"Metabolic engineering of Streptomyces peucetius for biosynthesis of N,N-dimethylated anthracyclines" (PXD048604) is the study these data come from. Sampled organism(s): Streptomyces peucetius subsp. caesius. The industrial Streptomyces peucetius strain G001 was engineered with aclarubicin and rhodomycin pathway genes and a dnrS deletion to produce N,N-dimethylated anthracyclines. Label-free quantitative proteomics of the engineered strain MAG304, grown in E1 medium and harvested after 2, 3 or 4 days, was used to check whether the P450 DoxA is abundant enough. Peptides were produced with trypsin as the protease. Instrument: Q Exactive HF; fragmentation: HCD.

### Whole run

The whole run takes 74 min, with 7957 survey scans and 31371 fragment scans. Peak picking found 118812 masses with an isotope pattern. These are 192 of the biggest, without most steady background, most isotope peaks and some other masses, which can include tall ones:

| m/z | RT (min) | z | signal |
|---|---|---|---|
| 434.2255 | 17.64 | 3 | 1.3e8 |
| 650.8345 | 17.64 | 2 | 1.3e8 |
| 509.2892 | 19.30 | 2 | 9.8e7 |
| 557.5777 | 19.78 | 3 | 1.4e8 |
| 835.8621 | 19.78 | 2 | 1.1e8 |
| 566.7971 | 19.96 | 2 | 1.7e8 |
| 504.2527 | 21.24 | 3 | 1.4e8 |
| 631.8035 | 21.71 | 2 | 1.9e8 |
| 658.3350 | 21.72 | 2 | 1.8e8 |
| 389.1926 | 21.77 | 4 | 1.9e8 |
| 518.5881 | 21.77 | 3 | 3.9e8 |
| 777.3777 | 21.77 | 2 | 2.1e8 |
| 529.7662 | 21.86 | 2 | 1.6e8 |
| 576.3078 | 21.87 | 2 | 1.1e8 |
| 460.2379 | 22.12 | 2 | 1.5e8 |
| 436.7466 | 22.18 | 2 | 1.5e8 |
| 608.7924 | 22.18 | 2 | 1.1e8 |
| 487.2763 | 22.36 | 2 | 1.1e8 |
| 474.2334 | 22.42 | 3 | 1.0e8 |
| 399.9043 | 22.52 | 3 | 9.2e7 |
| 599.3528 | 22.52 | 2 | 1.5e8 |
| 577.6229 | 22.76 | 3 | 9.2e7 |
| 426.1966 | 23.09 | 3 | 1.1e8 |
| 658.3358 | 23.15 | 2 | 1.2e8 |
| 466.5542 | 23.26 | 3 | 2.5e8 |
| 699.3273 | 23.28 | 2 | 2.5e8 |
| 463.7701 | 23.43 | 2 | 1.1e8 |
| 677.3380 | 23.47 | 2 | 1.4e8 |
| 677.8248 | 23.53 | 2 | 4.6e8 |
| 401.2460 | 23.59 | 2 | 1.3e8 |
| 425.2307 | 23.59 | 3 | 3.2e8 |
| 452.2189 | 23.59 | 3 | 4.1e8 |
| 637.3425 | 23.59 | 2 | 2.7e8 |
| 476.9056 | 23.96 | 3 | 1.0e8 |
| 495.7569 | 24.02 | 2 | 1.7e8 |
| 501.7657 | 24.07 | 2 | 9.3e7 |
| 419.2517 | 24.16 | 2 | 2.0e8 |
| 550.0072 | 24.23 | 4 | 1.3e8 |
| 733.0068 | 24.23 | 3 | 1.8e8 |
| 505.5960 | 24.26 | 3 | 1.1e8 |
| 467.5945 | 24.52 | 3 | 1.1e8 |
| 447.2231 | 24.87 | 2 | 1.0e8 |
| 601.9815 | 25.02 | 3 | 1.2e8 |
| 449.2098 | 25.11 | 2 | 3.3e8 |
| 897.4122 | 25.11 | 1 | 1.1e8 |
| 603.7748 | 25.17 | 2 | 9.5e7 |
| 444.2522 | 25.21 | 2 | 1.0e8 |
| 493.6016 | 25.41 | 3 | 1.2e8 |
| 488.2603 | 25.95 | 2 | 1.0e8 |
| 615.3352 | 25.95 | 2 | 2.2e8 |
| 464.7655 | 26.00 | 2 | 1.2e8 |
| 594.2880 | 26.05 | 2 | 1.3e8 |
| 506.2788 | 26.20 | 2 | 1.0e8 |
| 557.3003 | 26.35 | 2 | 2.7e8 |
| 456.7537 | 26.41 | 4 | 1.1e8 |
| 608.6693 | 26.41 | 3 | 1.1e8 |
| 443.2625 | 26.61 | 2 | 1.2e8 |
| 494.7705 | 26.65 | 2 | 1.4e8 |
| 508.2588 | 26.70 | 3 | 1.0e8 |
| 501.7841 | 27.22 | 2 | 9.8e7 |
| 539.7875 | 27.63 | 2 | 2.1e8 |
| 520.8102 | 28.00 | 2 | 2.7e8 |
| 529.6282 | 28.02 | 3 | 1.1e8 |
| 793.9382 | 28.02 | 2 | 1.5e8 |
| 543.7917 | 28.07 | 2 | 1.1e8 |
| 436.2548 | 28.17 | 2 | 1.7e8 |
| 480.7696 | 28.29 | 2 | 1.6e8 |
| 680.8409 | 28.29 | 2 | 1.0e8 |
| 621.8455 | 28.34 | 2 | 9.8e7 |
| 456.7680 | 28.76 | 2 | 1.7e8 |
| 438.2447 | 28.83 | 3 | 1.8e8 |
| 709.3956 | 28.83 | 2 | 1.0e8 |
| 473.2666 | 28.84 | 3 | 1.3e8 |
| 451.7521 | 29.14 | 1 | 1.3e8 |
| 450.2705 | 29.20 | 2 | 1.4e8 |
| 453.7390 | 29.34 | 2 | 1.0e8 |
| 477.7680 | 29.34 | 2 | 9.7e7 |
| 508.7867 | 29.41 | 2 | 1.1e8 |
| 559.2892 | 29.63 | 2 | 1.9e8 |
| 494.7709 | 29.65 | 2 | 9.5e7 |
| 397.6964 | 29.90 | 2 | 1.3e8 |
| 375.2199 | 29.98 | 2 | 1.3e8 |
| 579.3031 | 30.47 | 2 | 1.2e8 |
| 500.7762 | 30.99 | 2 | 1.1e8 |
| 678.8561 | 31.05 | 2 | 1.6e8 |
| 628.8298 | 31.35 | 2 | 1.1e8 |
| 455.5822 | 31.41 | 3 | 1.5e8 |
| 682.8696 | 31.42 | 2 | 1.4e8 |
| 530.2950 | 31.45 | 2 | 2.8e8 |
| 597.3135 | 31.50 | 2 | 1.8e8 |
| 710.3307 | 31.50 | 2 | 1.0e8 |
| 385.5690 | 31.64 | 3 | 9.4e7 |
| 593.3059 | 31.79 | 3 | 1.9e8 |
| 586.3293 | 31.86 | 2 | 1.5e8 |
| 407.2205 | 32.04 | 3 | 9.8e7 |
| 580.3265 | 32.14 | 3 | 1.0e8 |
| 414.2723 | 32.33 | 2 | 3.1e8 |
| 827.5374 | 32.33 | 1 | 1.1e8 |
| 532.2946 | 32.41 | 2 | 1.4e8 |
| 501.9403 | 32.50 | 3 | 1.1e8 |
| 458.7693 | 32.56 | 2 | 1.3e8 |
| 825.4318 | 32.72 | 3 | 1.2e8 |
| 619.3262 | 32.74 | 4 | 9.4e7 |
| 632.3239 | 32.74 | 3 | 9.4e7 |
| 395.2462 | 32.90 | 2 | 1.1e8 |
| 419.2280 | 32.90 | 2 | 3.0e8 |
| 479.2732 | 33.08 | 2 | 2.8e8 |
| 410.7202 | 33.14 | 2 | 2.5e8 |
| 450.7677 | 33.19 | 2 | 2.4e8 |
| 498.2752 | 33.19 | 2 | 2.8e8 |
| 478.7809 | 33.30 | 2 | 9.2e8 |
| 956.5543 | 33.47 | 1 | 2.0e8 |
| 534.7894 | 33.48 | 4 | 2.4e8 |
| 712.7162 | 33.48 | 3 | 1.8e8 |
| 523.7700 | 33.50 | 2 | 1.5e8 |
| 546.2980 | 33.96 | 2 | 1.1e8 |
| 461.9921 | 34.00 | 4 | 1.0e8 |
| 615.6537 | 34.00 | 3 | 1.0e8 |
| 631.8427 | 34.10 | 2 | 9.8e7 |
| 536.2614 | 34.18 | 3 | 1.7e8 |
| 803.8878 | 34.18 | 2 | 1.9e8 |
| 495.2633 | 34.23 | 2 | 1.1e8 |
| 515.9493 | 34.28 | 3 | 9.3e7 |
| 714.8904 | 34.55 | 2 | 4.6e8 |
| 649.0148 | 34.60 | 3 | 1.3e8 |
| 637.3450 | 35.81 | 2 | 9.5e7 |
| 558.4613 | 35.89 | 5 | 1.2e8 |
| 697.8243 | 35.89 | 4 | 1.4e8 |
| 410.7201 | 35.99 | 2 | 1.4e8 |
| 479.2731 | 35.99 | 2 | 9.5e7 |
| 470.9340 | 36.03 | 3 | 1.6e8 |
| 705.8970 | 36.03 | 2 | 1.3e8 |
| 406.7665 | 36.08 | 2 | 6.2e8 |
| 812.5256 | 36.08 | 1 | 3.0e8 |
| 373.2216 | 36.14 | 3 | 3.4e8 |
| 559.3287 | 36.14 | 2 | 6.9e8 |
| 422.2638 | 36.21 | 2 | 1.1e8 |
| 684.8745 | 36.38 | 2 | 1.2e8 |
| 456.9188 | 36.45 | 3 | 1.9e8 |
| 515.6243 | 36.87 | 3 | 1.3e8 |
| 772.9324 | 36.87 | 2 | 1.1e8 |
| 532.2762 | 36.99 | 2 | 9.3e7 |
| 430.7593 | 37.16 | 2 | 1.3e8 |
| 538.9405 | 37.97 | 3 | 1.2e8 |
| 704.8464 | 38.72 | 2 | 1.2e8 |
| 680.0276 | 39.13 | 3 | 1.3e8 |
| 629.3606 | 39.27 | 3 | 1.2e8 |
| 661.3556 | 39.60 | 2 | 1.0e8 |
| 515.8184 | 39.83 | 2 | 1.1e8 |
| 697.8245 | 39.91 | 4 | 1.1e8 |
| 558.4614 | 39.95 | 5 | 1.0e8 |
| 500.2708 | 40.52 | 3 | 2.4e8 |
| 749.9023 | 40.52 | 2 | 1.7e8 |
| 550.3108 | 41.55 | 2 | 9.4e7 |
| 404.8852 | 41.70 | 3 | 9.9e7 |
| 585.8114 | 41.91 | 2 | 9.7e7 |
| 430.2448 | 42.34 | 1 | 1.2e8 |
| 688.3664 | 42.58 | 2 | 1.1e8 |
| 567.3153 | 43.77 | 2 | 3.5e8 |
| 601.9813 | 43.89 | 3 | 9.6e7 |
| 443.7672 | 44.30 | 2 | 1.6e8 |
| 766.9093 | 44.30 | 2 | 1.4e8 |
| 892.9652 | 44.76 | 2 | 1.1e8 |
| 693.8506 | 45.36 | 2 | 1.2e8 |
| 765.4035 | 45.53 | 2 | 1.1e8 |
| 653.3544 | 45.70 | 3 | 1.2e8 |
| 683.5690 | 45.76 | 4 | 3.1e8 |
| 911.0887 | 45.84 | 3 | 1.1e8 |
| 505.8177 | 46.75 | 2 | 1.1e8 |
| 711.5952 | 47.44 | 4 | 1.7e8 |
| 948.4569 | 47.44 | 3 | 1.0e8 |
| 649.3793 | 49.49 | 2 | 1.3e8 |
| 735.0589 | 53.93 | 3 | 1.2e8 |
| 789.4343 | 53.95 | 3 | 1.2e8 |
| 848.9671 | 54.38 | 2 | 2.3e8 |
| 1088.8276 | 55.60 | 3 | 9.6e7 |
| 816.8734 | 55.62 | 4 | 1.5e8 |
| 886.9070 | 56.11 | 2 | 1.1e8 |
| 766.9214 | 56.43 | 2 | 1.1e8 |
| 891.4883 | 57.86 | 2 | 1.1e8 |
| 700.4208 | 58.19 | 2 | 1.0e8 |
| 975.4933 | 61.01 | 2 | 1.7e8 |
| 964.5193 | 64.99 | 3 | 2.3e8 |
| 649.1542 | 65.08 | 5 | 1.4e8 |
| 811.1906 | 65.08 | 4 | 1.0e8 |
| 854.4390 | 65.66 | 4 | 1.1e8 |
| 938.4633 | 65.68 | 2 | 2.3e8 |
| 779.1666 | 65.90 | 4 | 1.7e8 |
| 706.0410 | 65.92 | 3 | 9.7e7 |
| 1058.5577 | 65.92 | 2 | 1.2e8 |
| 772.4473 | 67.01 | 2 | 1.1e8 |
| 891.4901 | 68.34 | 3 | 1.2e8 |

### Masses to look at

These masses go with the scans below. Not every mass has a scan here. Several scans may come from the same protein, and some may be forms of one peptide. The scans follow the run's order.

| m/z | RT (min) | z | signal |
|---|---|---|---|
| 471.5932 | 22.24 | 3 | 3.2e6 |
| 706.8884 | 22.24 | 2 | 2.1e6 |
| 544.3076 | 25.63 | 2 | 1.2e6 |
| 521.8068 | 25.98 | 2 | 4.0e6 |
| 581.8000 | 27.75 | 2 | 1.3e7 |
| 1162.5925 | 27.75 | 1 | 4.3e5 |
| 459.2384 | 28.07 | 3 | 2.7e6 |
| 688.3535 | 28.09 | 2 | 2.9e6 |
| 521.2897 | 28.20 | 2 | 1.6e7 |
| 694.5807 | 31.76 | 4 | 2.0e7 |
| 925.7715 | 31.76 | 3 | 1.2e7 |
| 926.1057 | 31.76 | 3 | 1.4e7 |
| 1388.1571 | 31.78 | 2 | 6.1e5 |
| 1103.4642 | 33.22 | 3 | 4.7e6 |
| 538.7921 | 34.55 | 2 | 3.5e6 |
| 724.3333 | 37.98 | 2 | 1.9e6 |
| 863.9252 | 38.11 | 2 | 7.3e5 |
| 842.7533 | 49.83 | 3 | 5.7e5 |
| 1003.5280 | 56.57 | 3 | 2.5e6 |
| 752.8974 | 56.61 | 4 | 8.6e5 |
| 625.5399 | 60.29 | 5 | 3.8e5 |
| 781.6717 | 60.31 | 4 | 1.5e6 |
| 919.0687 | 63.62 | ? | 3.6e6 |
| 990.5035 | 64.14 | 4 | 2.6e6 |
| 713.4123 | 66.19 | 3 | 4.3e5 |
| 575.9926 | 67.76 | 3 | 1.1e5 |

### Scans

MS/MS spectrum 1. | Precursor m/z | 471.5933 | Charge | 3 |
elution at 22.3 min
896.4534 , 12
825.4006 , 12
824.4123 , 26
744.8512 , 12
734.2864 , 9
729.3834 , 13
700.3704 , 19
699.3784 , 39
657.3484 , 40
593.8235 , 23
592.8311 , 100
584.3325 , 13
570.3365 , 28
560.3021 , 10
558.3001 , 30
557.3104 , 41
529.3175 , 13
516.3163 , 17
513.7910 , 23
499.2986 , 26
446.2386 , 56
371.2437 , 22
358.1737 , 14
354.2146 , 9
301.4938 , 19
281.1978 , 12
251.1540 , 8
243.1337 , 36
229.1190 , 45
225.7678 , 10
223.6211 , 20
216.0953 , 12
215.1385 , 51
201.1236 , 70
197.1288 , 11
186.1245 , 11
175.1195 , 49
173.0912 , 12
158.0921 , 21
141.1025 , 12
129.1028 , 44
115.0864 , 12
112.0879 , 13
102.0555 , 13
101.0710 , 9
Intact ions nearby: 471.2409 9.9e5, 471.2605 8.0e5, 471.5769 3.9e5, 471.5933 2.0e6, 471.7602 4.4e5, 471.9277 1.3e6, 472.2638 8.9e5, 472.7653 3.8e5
Ion assignments: 592.8311 [y13(2+)], 201.1236 [a2], 175.1195 [y1], 229.1190 [b2], 557.3104 [y12(2+)], 657.3484 [y14(2+)], 558.3001 [y6], 513.7910 [y11(2+)], 158.0921 [y1-NH3], 112.0879 [imm. R-NH3], 102.0555 [imm. E]
Match: VEASGAALRPASGAR
Estimated confidence: 99%

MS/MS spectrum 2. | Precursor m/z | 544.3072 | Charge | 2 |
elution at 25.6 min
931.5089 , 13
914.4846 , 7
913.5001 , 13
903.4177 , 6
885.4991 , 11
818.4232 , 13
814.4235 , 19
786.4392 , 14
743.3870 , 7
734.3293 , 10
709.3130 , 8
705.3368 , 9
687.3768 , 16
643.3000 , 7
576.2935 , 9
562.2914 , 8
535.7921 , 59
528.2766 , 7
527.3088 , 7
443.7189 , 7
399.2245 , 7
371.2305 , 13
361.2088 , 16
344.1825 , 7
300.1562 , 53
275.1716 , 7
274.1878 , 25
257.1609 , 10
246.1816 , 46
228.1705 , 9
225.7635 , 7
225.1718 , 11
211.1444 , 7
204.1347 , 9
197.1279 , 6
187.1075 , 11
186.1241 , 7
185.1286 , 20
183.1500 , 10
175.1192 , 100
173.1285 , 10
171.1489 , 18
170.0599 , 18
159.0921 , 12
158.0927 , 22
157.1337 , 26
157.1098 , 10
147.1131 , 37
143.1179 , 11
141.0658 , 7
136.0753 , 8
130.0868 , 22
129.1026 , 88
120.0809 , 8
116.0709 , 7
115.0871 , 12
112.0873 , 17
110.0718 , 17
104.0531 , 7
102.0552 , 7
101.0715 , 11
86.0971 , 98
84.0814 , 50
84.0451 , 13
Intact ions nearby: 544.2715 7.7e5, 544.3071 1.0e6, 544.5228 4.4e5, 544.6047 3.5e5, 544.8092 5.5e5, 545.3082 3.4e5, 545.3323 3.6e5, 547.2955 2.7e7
Ion assignments: 175.1192 [y1], 86.0971 [imm. L/I], 535.7921 [prec-NH3(2+)], 274.1878 [y2], 158.0927 [y1-NH3], 814.4235 [b7], 112.0873 [imm. R-NH3], 84.0451 [imm. E-H2O], 913.5001 [b8], 931.5089 [y8], 818.4232 [y7], 885.4991 [a8], 157.1098 [y1-H2O], 257.1609 [y2-NH3], 576.2935 [y5], 705.3368 [y6], 914.4846 [y8-NH3], 743.3870 [b6], 102.0552 [imm. E]
Match: RLIEC[Carbamidomethyl]AAVR
Estimated confidence: 99%

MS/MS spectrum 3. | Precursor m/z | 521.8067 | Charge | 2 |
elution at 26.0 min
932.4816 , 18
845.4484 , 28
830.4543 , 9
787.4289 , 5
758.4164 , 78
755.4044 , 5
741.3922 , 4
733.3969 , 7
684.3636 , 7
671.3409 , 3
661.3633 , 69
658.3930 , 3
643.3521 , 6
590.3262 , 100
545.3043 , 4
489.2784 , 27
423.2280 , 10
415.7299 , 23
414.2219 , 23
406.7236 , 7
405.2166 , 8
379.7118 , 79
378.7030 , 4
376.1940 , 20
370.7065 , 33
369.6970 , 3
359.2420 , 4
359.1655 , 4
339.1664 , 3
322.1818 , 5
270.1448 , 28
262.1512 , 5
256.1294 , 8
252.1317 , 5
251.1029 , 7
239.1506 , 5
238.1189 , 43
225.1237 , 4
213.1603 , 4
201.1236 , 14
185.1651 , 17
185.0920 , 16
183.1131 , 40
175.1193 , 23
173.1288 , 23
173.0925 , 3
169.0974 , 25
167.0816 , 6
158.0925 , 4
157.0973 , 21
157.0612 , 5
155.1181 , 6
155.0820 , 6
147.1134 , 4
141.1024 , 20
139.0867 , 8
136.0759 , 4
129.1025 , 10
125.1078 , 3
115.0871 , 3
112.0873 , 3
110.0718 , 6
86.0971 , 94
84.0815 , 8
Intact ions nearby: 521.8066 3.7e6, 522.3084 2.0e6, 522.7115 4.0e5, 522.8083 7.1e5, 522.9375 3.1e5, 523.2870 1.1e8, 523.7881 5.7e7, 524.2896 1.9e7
Ion assignments: 86.0971 [imm. L/I], 175.1193 [y1], 684.3636 [b6], 239.1506 [b2-NH3], 787.4289 [y7], 755.4044 [b7], 158.0925 [y1-NH3], 359.2420 [y3], 545.3043 [y5], 369.6970 [b7-NH3(2+)], 658.3930 [y6], 112.0873 [imm. R-NH3]
Match: VREIGEALR
Estimated confidence: 90%

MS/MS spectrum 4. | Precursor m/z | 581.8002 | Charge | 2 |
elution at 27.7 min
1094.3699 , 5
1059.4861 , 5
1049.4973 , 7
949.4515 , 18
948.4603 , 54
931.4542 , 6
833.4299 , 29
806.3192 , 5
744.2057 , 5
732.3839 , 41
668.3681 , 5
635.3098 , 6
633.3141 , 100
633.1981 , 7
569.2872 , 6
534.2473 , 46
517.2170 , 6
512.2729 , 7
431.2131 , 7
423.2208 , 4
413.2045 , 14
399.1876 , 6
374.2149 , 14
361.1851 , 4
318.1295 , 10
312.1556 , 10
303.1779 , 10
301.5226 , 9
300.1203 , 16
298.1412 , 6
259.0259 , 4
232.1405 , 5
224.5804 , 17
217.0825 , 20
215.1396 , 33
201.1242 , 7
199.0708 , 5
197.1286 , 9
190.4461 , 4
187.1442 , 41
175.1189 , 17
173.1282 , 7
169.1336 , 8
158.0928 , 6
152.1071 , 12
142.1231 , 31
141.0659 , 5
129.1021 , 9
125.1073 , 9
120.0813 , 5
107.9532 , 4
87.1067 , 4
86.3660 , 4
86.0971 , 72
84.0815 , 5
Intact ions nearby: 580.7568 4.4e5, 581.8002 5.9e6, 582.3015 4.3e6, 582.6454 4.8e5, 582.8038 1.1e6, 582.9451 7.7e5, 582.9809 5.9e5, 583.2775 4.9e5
Ion assignments: 633.3141 [y6], 86.0971 [imm. L/I], 948.4603 [y9], 534.2473 [y5], 732.3839 [y7], 187.1442 [a2], 215.1396 [b2], 833.4299 [y8], 217.0825 [internal TD], 175.1189 [y1], 300.1203 [internal TDT-H2O], 413.2045 [b4-H2O], 374.2149 [y4], 312.1556 [b3-H2O], 318.1295 [internal TDT], 303.1779 [y3], 197.1286 [b2-H2O], 173.1282 [internal TV-CO], 201.1242 [internal TV], 512.2729 [b5-H2O], 431.2131 [b4], 1049.4973 [y10], 517.2170 [y5-NH3], 158.0928 [y1-NH3], 199.0708 [internal TD-H2O]
Match: LTDTVVC[Carbamidomethyl]AGAR
Estimated confidence: 99%

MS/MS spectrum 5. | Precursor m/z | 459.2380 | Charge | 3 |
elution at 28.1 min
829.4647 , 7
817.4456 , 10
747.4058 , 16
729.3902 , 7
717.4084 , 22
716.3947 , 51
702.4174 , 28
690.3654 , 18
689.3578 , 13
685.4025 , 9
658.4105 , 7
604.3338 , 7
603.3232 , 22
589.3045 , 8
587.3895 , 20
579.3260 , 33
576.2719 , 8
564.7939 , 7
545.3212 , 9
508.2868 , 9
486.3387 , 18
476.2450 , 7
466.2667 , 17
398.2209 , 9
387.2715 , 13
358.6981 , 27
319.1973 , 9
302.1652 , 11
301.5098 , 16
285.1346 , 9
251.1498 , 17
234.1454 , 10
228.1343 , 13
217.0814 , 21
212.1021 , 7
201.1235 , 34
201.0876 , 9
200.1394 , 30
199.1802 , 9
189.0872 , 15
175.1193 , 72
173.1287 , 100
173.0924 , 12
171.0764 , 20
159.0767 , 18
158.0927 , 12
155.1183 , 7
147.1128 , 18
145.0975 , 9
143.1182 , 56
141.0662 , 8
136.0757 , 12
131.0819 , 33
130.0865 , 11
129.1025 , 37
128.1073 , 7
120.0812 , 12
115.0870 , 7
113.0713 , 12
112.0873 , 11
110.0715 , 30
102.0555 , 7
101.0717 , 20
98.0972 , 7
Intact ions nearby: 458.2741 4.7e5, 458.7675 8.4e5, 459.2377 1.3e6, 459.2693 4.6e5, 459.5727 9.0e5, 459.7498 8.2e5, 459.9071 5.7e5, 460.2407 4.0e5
Ion assignments: 175.1193 [y1], 716.3947 [y6], 131.0819 [a2], 579.3260 [y5], 110.0715 [imm. H], 358.6981 [y6(2+)], 159.0767 [b2], 136.0757 [imm. Y], 158.0927 [y1-NH3], 112.0873 [imm. R-NH3], 508.2868 [y4], 141.0662 [b2-H2O], 102.0555 [imm. E], 212.1021 [b3-H2O], 829.4647 [y7], 564.7939 [y10-H2O(2+)]
Match: ASAETSIHAAVYR
Estimated confidence: 99%

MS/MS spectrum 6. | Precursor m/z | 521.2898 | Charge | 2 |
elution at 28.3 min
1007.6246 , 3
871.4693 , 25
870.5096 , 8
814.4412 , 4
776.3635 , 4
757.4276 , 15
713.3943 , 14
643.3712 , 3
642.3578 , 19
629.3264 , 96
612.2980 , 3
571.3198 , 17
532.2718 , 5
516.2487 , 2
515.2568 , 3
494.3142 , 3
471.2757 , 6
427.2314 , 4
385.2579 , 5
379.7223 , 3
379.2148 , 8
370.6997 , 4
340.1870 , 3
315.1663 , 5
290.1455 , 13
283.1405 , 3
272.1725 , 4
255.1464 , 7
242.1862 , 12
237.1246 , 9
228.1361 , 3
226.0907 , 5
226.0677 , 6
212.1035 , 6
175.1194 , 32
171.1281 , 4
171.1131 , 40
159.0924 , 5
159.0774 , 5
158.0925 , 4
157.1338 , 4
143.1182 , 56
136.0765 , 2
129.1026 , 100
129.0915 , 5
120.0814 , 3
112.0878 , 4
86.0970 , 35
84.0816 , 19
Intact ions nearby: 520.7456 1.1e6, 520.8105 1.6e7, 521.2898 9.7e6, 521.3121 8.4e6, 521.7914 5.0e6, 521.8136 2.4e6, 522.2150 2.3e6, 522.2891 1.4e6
Ion assignments: 143.1182 [a2], 171.1131 [b2], 86.0970 [imm. L/I], 175.1194 [y1], 871.4693 [y9], 642.3578 [y6], 571.3198 [y5], 713.3943 [y7], 255.1464 [y2-NH3], 385.2579 [y3], 159.0774 [internal GT], 112.0878 [imm. R-NH3], 814.4412 [y8], 158.0925 [y1-NH3], 272.1725 [y2], 427.2314 [y9-H2O(2+)], 228.1361 [b3], 340.1870 [internal ELP]
Match: AVGTAAGELPR
Estimated confidence: 99%

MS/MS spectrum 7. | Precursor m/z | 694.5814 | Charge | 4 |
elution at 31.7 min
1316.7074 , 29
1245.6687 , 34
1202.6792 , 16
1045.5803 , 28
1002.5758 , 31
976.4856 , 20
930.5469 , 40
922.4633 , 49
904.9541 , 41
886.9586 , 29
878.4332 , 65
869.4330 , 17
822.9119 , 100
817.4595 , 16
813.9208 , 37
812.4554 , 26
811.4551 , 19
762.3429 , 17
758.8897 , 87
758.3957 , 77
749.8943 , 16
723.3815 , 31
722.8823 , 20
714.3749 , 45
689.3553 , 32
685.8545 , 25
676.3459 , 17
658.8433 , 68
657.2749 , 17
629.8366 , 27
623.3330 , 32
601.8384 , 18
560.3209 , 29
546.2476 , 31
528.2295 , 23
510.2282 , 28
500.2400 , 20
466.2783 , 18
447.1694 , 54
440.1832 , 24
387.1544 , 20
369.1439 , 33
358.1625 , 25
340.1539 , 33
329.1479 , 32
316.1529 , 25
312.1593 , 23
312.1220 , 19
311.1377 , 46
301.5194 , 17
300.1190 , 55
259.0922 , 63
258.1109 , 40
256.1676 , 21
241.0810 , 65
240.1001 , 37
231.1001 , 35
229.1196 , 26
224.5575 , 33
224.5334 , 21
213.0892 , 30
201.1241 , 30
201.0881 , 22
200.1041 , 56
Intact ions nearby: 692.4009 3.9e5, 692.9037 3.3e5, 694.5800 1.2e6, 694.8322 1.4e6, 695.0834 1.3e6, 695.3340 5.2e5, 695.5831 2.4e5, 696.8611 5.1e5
Ion assignments: 822.9119 [y14(2+)], 758.3957 [y13(2+)], 658.8433 [y11(2+)], 878.4332 [y15-NH3(2+)], 300.1190 [b3-H2O], 447.1694 [b4], 922.4633 [y16(2+)], 311.1377 [internal EQA-H2O], 714.3749 [y12-NH3(2+)], 930.5469 [y7], 813.9208 [y14-H2O(2+)], 1245.6687 [y10], 340.1539 [internal EEV-H2O], 369.1439 [internal EEQ-H2O], 689.3553 [y5], 623.3330 [y10(2+)], 329.1479 [internal EQA], 546.2476 [b5], 723.3815 [y12(2+) 13C], 560.3209 [y4], 1316.7074 [y11], 886.9586 [y15(2+)], 1045.5803 [y8], 358.1625 [internal EEV], 528.2295 [b5-H2O], 387.1544 [internal EEQ], 722.8823 [y12(2+)], 657.2749 [b6-H2O], 749.8943 [y13-NH3(2+)], 817.4595 [y6]
Match: STEEVEEQAQEAQAAEDLKERQEK
Estimated confidence: 99%

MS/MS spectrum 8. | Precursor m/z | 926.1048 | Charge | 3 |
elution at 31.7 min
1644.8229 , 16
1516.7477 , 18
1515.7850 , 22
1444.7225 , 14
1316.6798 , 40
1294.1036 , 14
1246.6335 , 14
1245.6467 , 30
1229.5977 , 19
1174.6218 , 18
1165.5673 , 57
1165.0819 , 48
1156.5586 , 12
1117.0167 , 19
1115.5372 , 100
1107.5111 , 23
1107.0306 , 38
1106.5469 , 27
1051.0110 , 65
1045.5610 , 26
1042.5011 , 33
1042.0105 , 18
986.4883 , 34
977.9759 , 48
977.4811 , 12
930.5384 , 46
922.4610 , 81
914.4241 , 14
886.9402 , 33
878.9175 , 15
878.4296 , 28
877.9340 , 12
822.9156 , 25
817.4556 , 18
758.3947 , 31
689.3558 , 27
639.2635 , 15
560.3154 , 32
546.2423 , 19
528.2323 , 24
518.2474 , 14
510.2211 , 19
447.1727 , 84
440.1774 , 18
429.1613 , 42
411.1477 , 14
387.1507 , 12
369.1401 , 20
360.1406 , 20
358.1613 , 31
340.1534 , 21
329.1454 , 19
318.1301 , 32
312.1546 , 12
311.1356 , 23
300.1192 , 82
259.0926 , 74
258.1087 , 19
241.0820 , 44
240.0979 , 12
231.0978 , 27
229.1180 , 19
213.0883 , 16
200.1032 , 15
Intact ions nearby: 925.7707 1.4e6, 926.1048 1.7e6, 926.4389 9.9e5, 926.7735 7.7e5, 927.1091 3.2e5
Ion assignments: 1115.5372 [y19(2+)], 447.1727 [b4], 300.1192 [b3-H2O], 922.4610 [y16(2+)], 259.0926 [internal EE], 1051.0110 [y18(2+)], 977.9759 [y17-NH3(2+)], 1165.0819 [y20(2+)], 930.5384 [y7], 241.0820 [internal EE-H2O], 429.1613 [b4-H2O], 1316.6798 [y11], 1107.0306 [y19-NH3(2+)], 986.4883 [y17(2+)], 1042.5011 [y18-NH3(2+)], 886.9402 [y15(2+)], 560.3154 [y4], 318.1301 [b3], 358.1613 [internal EEV], 758.3947 [y13(2+)], 1245.6467 [y10], 878.4296 [y15-NH3(2+)], 689.3558 [y5], 231.0978 [internal TE], 1045.5610 [y8], 822.9156 [y14(2+)], 528.2323 [b5-H2O], 311.1356 [internal EQA-H2O], 1515.7850 [y13], 340.1534 [internal EEV-H2O], 369.1401 [internal EEQ-H2O], 360.1406 [internal TEE], 329.1454 [internal EQA], 258.1087 [internal EQ], 229.1180 [internal EV], 1229.5977 [y21(2+)], 546.2423 [b5], 1042.0105 [y18-H2O(2+)], 1174.6218 [y9], 817.4556 [y6], 213.0883 [internal TE-H2O], 1644.8229 [y14], 200.1032 [internal QA], 1294.1036 [y22(2+)], 1444.7225 [y12], 518.2474 [a5], 240.0979 [internal EQ-H2O], 977.4811 [y17-H2O(2+)], 1156.5586 [y20-NH3(2+)], 877.9340 [y15-H2O(2+)], 387.1507 [internal EEQ]
Match: STEEVEEQAQEAQAAEDLKERQEK with an M+1 precursor
Estimated confidence: 99%

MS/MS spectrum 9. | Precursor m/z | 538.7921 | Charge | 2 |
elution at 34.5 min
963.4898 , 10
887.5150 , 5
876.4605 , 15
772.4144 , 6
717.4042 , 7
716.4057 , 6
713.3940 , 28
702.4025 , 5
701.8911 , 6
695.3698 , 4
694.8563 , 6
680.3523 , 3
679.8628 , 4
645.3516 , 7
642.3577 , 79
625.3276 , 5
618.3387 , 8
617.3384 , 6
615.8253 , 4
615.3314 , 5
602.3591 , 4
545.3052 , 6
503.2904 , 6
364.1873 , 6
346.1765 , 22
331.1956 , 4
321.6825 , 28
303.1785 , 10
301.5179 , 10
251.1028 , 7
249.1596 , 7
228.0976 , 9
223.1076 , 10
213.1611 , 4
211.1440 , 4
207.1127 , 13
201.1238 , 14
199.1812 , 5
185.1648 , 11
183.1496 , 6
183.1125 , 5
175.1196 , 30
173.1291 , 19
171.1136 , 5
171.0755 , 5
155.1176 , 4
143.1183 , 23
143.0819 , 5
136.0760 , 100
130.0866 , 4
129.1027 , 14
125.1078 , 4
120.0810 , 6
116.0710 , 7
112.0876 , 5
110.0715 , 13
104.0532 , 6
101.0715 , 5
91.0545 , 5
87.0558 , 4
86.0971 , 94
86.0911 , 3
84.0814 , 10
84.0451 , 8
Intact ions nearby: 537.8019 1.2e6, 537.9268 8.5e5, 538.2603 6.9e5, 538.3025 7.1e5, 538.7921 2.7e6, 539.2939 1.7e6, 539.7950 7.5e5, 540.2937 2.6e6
Ion assignments: 136.0760 [imm. Y], 86.0971 [imm. L/I], 642.3577 [y5], 175.1196 [y1], 713.3940 [y6], 321.6825 [y5(2+)], 346.1765 [b3-H2O], 173.1291 [a2], 876.4605 [y7], 201.1238 [b2], 963.4898 [y8], 223.1076 [internal SY-CO], 84.0451 [imm. E-H2O], 251.1028 [internal SY], 545.3052 [y4], 183.1496 [internal PL-CO], 364.1873 [b3], 183.1125 [b2-H2O], 101.0715 [imm. Q], 625.3276 [y5-NH3], 112.0876 [imm. R-NH3], 211.1440 [internal PL]
Match: LSYAPLQER
Estimated confidence: 99%

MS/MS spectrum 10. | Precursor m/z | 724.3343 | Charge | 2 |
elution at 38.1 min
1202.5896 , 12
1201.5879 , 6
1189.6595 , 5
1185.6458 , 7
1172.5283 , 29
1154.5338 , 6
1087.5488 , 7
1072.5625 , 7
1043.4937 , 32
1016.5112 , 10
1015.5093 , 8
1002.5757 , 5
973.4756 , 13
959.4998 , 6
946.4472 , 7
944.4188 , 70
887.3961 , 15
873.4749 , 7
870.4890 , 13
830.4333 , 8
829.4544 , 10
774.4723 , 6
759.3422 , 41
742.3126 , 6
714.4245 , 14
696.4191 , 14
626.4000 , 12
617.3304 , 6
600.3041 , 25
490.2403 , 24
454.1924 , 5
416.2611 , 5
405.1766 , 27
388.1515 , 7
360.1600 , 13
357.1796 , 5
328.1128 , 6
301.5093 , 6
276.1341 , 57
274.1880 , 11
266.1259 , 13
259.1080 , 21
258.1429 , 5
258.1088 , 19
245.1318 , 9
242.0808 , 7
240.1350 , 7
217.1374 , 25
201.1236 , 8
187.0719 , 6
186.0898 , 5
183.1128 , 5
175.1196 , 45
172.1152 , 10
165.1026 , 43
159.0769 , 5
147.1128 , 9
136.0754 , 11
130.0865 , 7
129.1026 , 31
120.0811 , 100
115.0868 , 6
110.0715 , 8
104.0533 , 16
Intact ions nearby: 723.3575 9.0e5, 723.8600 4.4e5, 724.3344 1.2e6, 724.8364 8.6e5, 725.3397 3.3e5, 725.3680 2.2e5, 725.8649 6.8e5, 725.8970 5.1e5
Ion assignments: 120.0811 [imm. F], 944.4188 [y9], 276.1341 [b2], 175.1196 [y1], 759.3422 [y6], 1043.4937 [y10], 1172.5283 [y11], 405.1766 [b3], 490.2403 [y3], 259.1080 [b2-NH3], 258.1088 [internal QE], 887.3961 [y8], 388.1515 [b3-NH3], 1154.5338 [y11-H2O], 742.3126 [y6-NH3], 357.1796 [internal QEV]
Match: FQEVGGAPGDWER
Estimated confidence: 99%

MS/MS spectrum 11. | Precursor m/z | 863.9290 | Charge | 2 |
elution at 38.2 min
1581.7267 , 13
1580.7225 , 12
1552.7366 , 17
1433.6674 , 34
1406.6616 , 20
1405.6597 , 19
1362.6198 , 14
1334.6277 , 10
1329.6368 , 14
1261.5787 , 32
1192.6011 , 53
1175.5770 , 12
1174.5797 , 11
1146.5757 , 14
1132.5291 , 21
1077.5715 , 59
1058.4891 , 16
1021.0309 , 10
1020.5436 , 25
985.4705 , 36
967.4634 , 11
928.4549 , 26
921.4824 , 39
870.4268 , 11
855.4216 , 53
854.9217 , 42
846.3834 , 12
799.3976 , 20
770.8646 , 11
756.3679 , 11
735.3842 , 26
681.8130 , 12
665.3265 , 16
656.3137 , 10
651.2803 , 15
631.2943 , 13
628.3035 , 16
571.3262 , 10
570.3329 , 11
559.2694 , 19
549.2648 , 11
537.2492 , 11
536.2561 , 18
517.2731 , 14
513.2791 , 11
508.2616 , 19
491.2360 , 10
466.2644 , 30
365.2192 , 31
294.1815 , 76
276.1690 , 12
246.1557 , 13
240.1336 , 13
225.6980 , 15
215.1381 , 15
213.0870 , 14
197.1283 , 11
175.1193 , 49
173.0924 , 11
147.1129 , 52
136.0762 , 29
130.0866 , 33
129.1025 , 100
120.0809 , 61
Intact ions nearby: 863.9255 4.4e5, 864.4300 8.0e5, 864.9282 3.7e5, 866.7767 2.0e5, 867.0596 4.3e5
Ion assignments: 129.1025 [y1-H2O], 294.1815 [y2], 120.0809 [imm. F], 855.4216 [prec-NH3(2+)], 147.1129 [y1], 854.9217 [prec-H2O(2+)], 985.4705 [b9], 1433.6674 [b13], 130.0866 [y1-NH3], 1261.5787 [b11], 365.2192 [y3], 466.2644 [y4], 928.4549 [b8], 1132.5291 [b10], 799.3976 [y7], 1552.7366 [a14], 628.3035 [b5], 215.1381 [a2], 1362.6198 [b12], 631.2943 [b11(2+)], 1581.7267 [b14 13C], 681.8130 [b12(2+)], 276.1690 [y2-H2O], 1580.7225 [b14], 756.3679 [b6], 870.4268 [y8], 173.0924 [internal TA], 967.4634 [b9-H2O], 513.2791 [b4], 1334.6277 [a12]
Match: ELNRDQTAGFETAFK
Estimated confidence: 99%

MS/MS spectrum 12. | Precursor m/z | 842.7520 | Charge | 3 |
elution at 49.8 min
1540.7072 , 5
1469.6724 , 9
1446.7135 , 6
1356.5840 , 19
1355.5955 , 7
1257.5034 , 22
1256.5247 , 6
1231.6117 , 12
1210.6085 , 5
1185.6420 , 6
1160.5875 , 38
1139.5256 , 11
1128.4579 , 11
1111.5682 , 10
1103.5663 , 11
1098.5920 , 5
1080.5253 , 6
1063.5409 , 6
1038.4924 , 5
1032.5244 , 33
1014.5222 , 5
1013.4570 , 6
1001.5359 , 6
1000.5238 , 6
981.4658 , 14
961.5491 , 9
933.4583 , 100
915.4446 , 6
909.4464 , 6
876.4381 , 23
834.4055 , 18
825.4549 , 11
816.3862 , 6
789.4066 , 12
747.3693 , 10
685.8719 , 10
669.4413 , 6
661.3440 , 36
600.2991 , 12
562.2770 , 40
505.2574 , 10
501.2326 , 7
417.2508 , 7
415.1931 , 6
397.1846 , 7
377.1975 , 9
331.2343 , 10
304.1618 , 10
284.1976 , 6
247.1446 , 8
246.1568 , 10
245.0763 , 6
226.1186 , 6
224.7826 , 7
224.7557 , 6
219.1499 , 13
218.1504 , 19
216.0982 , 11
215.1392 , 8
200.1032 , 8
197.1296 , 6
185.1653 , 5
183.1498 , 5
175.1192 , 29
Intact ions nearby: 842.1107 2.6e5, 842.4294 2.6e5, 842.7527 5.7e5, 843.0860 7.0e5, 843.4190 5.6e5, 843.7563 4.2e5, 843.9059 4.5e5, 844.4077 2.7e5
Ion assignments: -
Match: no confident match

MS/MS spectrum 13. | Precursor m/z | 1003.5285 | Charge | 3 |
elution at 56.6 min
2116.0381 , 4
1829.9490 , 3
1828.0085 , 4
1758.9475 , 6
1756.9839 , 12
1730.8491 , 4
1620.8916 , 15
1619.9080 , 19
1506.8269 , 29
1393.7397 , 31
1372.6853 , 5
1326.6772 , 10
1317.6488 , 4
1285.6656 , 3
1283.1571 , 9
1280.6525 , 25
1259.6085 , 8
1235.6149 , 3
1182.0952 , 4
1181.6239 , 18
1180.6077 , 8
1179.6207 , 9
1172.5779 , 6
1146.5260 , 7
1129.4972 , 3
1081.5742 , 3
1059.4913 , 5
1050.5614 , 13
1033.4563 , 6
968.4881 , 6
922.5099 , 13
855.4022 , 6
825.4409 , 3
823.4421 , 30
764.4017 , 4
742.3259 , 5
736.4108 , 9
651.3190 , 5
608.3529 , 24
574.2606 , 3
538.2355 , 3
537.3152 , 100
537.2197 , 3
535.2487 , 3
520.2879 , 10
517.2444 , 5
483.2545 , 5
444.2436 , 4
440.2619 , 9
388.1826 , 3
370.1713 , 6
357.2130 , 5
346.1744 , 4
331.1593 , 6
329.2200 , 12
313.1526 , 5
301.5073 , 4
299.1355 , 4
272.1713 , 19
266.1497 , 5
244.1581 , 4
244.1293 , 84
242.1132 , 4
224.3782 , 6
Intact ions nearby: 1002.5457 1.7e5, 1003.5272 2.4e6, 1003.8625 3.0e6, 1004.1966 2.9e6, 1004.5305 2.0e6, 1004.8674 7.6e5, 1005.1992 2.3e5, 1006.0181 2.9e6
Ion assignments: 537.3152 [y5], 244.1293 [b3], 1393.7397 [y13], 823.4421 [y8], 1506.8269 [y14], 1280.6525 [y12], 608.3529 [y6], 272.1713 [y2], 1619.9080 [y15], 922.5099 [y9], 1050.5614 [y10], 329.2200 [a4], 1756.9839 [y16], 520.2879 [y5-NH3], 1326.6772 [y26(2+)], 1283.1571 [y25(2+)], 1179.6207 [y11], 736.4108 [y7], 440.2619 [y4], 357.2130 [b4], 266.1497 [internal APP], 483.2545 [b6-H2O], 444.2436 [b5], 1828.0085 [y17], 1829.9490 [b19]
Match: TAAISGFGFGGTNAHLILTEQVSQAPPAPR
Estimated confidence: 99%

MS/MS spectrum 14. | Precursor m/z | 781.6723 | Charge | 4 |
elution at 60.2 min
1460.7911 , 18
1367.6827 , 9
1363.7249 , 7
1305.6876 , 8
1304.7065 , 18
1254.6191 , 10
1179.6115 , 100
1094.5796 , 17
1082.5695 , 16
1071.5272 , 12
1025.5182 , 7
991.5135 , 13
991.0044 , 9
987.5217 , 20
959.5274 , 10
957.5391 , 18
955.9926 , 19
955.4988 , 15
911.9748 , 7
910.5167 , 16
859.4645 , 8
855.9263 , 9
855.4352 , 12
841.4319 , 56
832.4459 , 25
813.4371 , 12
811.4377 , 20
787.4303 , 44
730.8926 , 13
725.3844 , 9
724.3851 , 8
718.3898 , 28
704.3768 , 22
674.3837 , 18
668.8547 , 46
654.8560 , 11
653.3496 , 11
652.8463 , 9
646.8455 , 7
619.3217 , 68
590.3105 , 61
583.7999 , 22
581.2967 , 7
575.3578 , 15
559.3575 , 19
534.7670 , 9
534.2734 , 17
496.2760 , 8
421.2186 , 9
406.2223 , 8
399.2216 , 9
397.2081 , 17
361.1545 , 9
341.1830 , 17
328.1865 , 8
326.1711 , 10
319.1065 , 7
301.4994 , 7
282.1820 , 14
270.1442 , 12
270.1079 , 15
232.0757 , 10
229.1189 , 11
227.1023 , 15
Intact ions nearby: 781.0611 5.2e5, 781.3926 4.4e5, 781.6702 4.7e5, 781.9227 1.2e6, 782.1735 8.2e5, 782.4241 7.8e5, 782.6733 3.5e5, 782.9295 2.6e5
Ion assignments: 1179.6115 [y11], 619.3217 [b11(2+)], 590.3105 [y11(2+)], 841.4319 [b7], 668.8547 [b12(2+)], 718.3898 [b13(2+)], 832.4459 [b15(2+)], 583.7999 [b10(2+)], 704.3768 [b6], 811.4377 [y7], 559.3575 [y5], 674.3837 [y6], 1460.7911 [y14], 534.2734 [b9(2+)], 397.2081 [internal PEVA], 1082.5695 [y10], 910.5167 [y8], 270.1079 [internal PGD], 227.1023 [internal PE], 282.1820 [internal PAL], 730.8926 [y14(2+)], 813.4371 [a7], 229.1189 [internal EV], 653.3496 [y19(3+)], 326.1711 [internal PEV], 421.2186 [b7(2+)], 399.2216 [internal EVAV], 496.2760 [internal PEVAV], 328.1865 [internal VVE], 406.2223 [y7(2+)], 1025.5182 [y9], 646.8455 [y12(2+)], 1363.7249 [y13], 581.2967 [y11-H2O(2+)]
Match: DRFTALHPEVAVVEVPALPGDVHDLTGLR
Estimated confidence: 99%

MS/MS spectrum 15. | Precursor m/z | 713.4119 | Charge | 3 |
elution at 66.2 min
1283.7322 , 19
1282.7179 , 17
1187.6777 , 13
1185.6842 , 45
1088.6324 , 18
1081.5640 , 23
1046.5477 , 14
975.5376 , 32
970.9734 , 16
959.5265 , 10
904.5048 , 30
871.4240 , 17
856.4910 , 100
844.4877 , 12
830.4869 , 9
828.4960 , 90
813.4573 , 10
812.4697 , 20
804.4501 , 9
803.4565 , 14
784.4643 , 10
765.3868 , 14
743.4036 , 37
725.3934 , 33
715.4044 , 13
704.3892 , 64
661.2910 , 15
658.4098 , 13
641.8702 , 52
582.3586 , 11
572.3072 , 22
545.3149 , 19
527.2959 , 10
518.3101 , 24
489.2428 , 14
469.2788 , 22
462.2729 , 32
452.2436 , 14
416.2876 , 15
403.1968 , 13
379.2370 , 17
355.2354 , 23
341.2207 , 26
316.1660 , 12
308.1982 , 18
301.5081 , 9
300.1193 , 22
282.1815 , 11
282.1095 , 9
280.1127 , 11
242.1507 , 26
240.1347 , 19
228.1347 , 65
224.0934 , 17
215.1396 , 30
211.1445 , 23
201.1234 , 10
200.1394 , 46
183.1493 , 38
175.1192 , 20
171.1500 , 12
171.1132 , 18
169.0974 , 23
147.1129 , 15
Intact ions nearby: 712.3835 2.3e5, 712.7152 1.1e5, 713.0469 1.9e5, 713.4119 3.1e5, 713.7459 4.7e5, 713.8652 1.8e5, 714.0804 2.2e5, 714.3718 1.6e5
Ion assignments: 856.4910 [b8], 828.4960 [a8], 704.3892 [y5], 641.8702 [y11(2+)], 1185.6842 [y10], 743.4036 [b7], 725.3934 [b7-H2O], 975.5376 [y8], 904.5048 [y7], 215.1396 [y2], 518.3101 [y4], 1088.6324 [y9], 308.1982 [internal LPP], 379.2370 [internal PPLA], 803.4565 [y6], 282.1815 [internal PLA], 527.2959 [b5-H2O]
Match: RTSISPTLPPLATVWFRPV
Estimated confidence: 99%

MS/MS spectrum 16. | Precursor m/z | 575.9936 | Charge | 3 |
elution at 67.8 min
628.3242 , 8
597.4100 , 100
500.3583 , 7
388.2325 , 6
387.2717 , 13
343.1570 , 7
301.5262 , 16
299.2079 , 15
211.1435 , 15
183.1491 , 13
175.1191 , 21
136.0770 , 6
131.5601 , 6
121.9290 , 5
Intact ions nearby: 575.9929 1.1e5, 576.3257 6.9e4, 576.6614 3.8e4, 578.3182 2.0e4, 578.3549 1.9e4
Ion assignments: 597.4100 [y5], 175.1191 [y1], 211.1435 [internal IP], 299.2079 [y5(2+)], 183.1491 [internal IP-CO], 387.2717 [y3], 628.3242 [b6], 500.3583 [y4]
Match: ATLNDLLDC[Carbamidomethyl]IPLLVR
Estimated confidence: 90%

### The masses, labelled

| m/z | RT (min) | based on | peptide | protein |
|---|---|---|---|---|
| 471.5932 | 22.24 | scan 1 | VEASGAALRPASGAR | eccE |
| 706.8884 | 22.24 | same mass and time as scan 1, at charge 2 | VEASGAALRPASGAR | eccE |
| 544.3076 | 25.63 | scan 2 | RLIEC[Carbamidomethyl]AAVR | - |
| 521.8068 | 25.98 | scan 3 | VREIGEALR | - |
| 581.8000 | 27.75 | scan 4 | LTDTVVC[Carbamidomethyl]AGAR | - |
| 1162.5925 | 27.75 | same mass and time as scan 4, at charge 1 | LTDTVVC[Carbamidomethyl]AGAR | - |
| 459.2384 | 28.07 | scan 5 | ASAETSIHAAVYR | - |
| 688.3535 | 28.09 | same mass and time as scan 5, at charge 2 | ASAETSIHAAVYR | - |
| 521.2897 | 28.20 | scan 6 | AVGTAAGELPR | - |
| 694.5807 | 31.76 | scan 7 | STEEVEEQAQEAQAAEDLKERQEK | - |
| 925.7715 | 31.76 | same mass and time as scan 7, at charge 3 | STEEVEEQAQEAQAAEDLKERQEK | - |
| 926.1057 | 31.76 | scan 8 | STEEVEEQAQEAQAAEDLKERQEK with an M+1 precursor | - |
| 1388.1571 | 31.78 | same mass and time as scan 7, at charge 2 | STEEVEEQAQEAQAAEDLKERQEK | - |
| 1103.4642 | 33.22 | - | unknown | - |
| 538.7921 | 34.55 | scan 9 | LSYAPLQER | eccE |
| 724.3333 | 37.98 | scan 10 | FQEVGGAPGDWER | - |
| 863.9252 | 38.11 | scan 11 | ELNRDQTAGFETAFK | Alpha/beta hydrolase (A0ABY6I986) |
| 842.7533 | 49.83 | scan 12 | unknown | - |
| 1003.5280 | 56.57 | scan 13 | TAAISGFGFGGTNAHLILTEQVSQAPPAPR | - |
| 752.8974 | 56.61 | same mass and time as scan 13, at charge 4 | TAAISGFGFGGTNAHLILTEQVSQAPPAPR | - |
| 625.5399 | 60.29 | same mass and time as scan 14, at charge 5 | DRFTALHPEVAVVEVPALPGDVHDLTGLR | - |
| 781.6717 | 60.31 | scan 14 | DRFTALHPEVAVVEVPALPGDVHDLTGLR | - |
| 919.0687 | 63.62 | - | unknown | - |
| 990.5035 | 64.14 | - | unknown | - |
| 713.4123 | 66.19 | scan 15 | RTSISPTLPPLATVWFRPV | - |
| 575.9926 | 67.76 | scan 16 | ATLNDLLDC[Carbamidomethyl]IPLLVR | - |

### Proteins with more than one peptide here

- Scans 1 and 9: 2 peptides of Type VII secretion protein EccE (eccE, A0ABY6ICL6). These scans cover residues 169-183 and 226-234 of its 444 residues.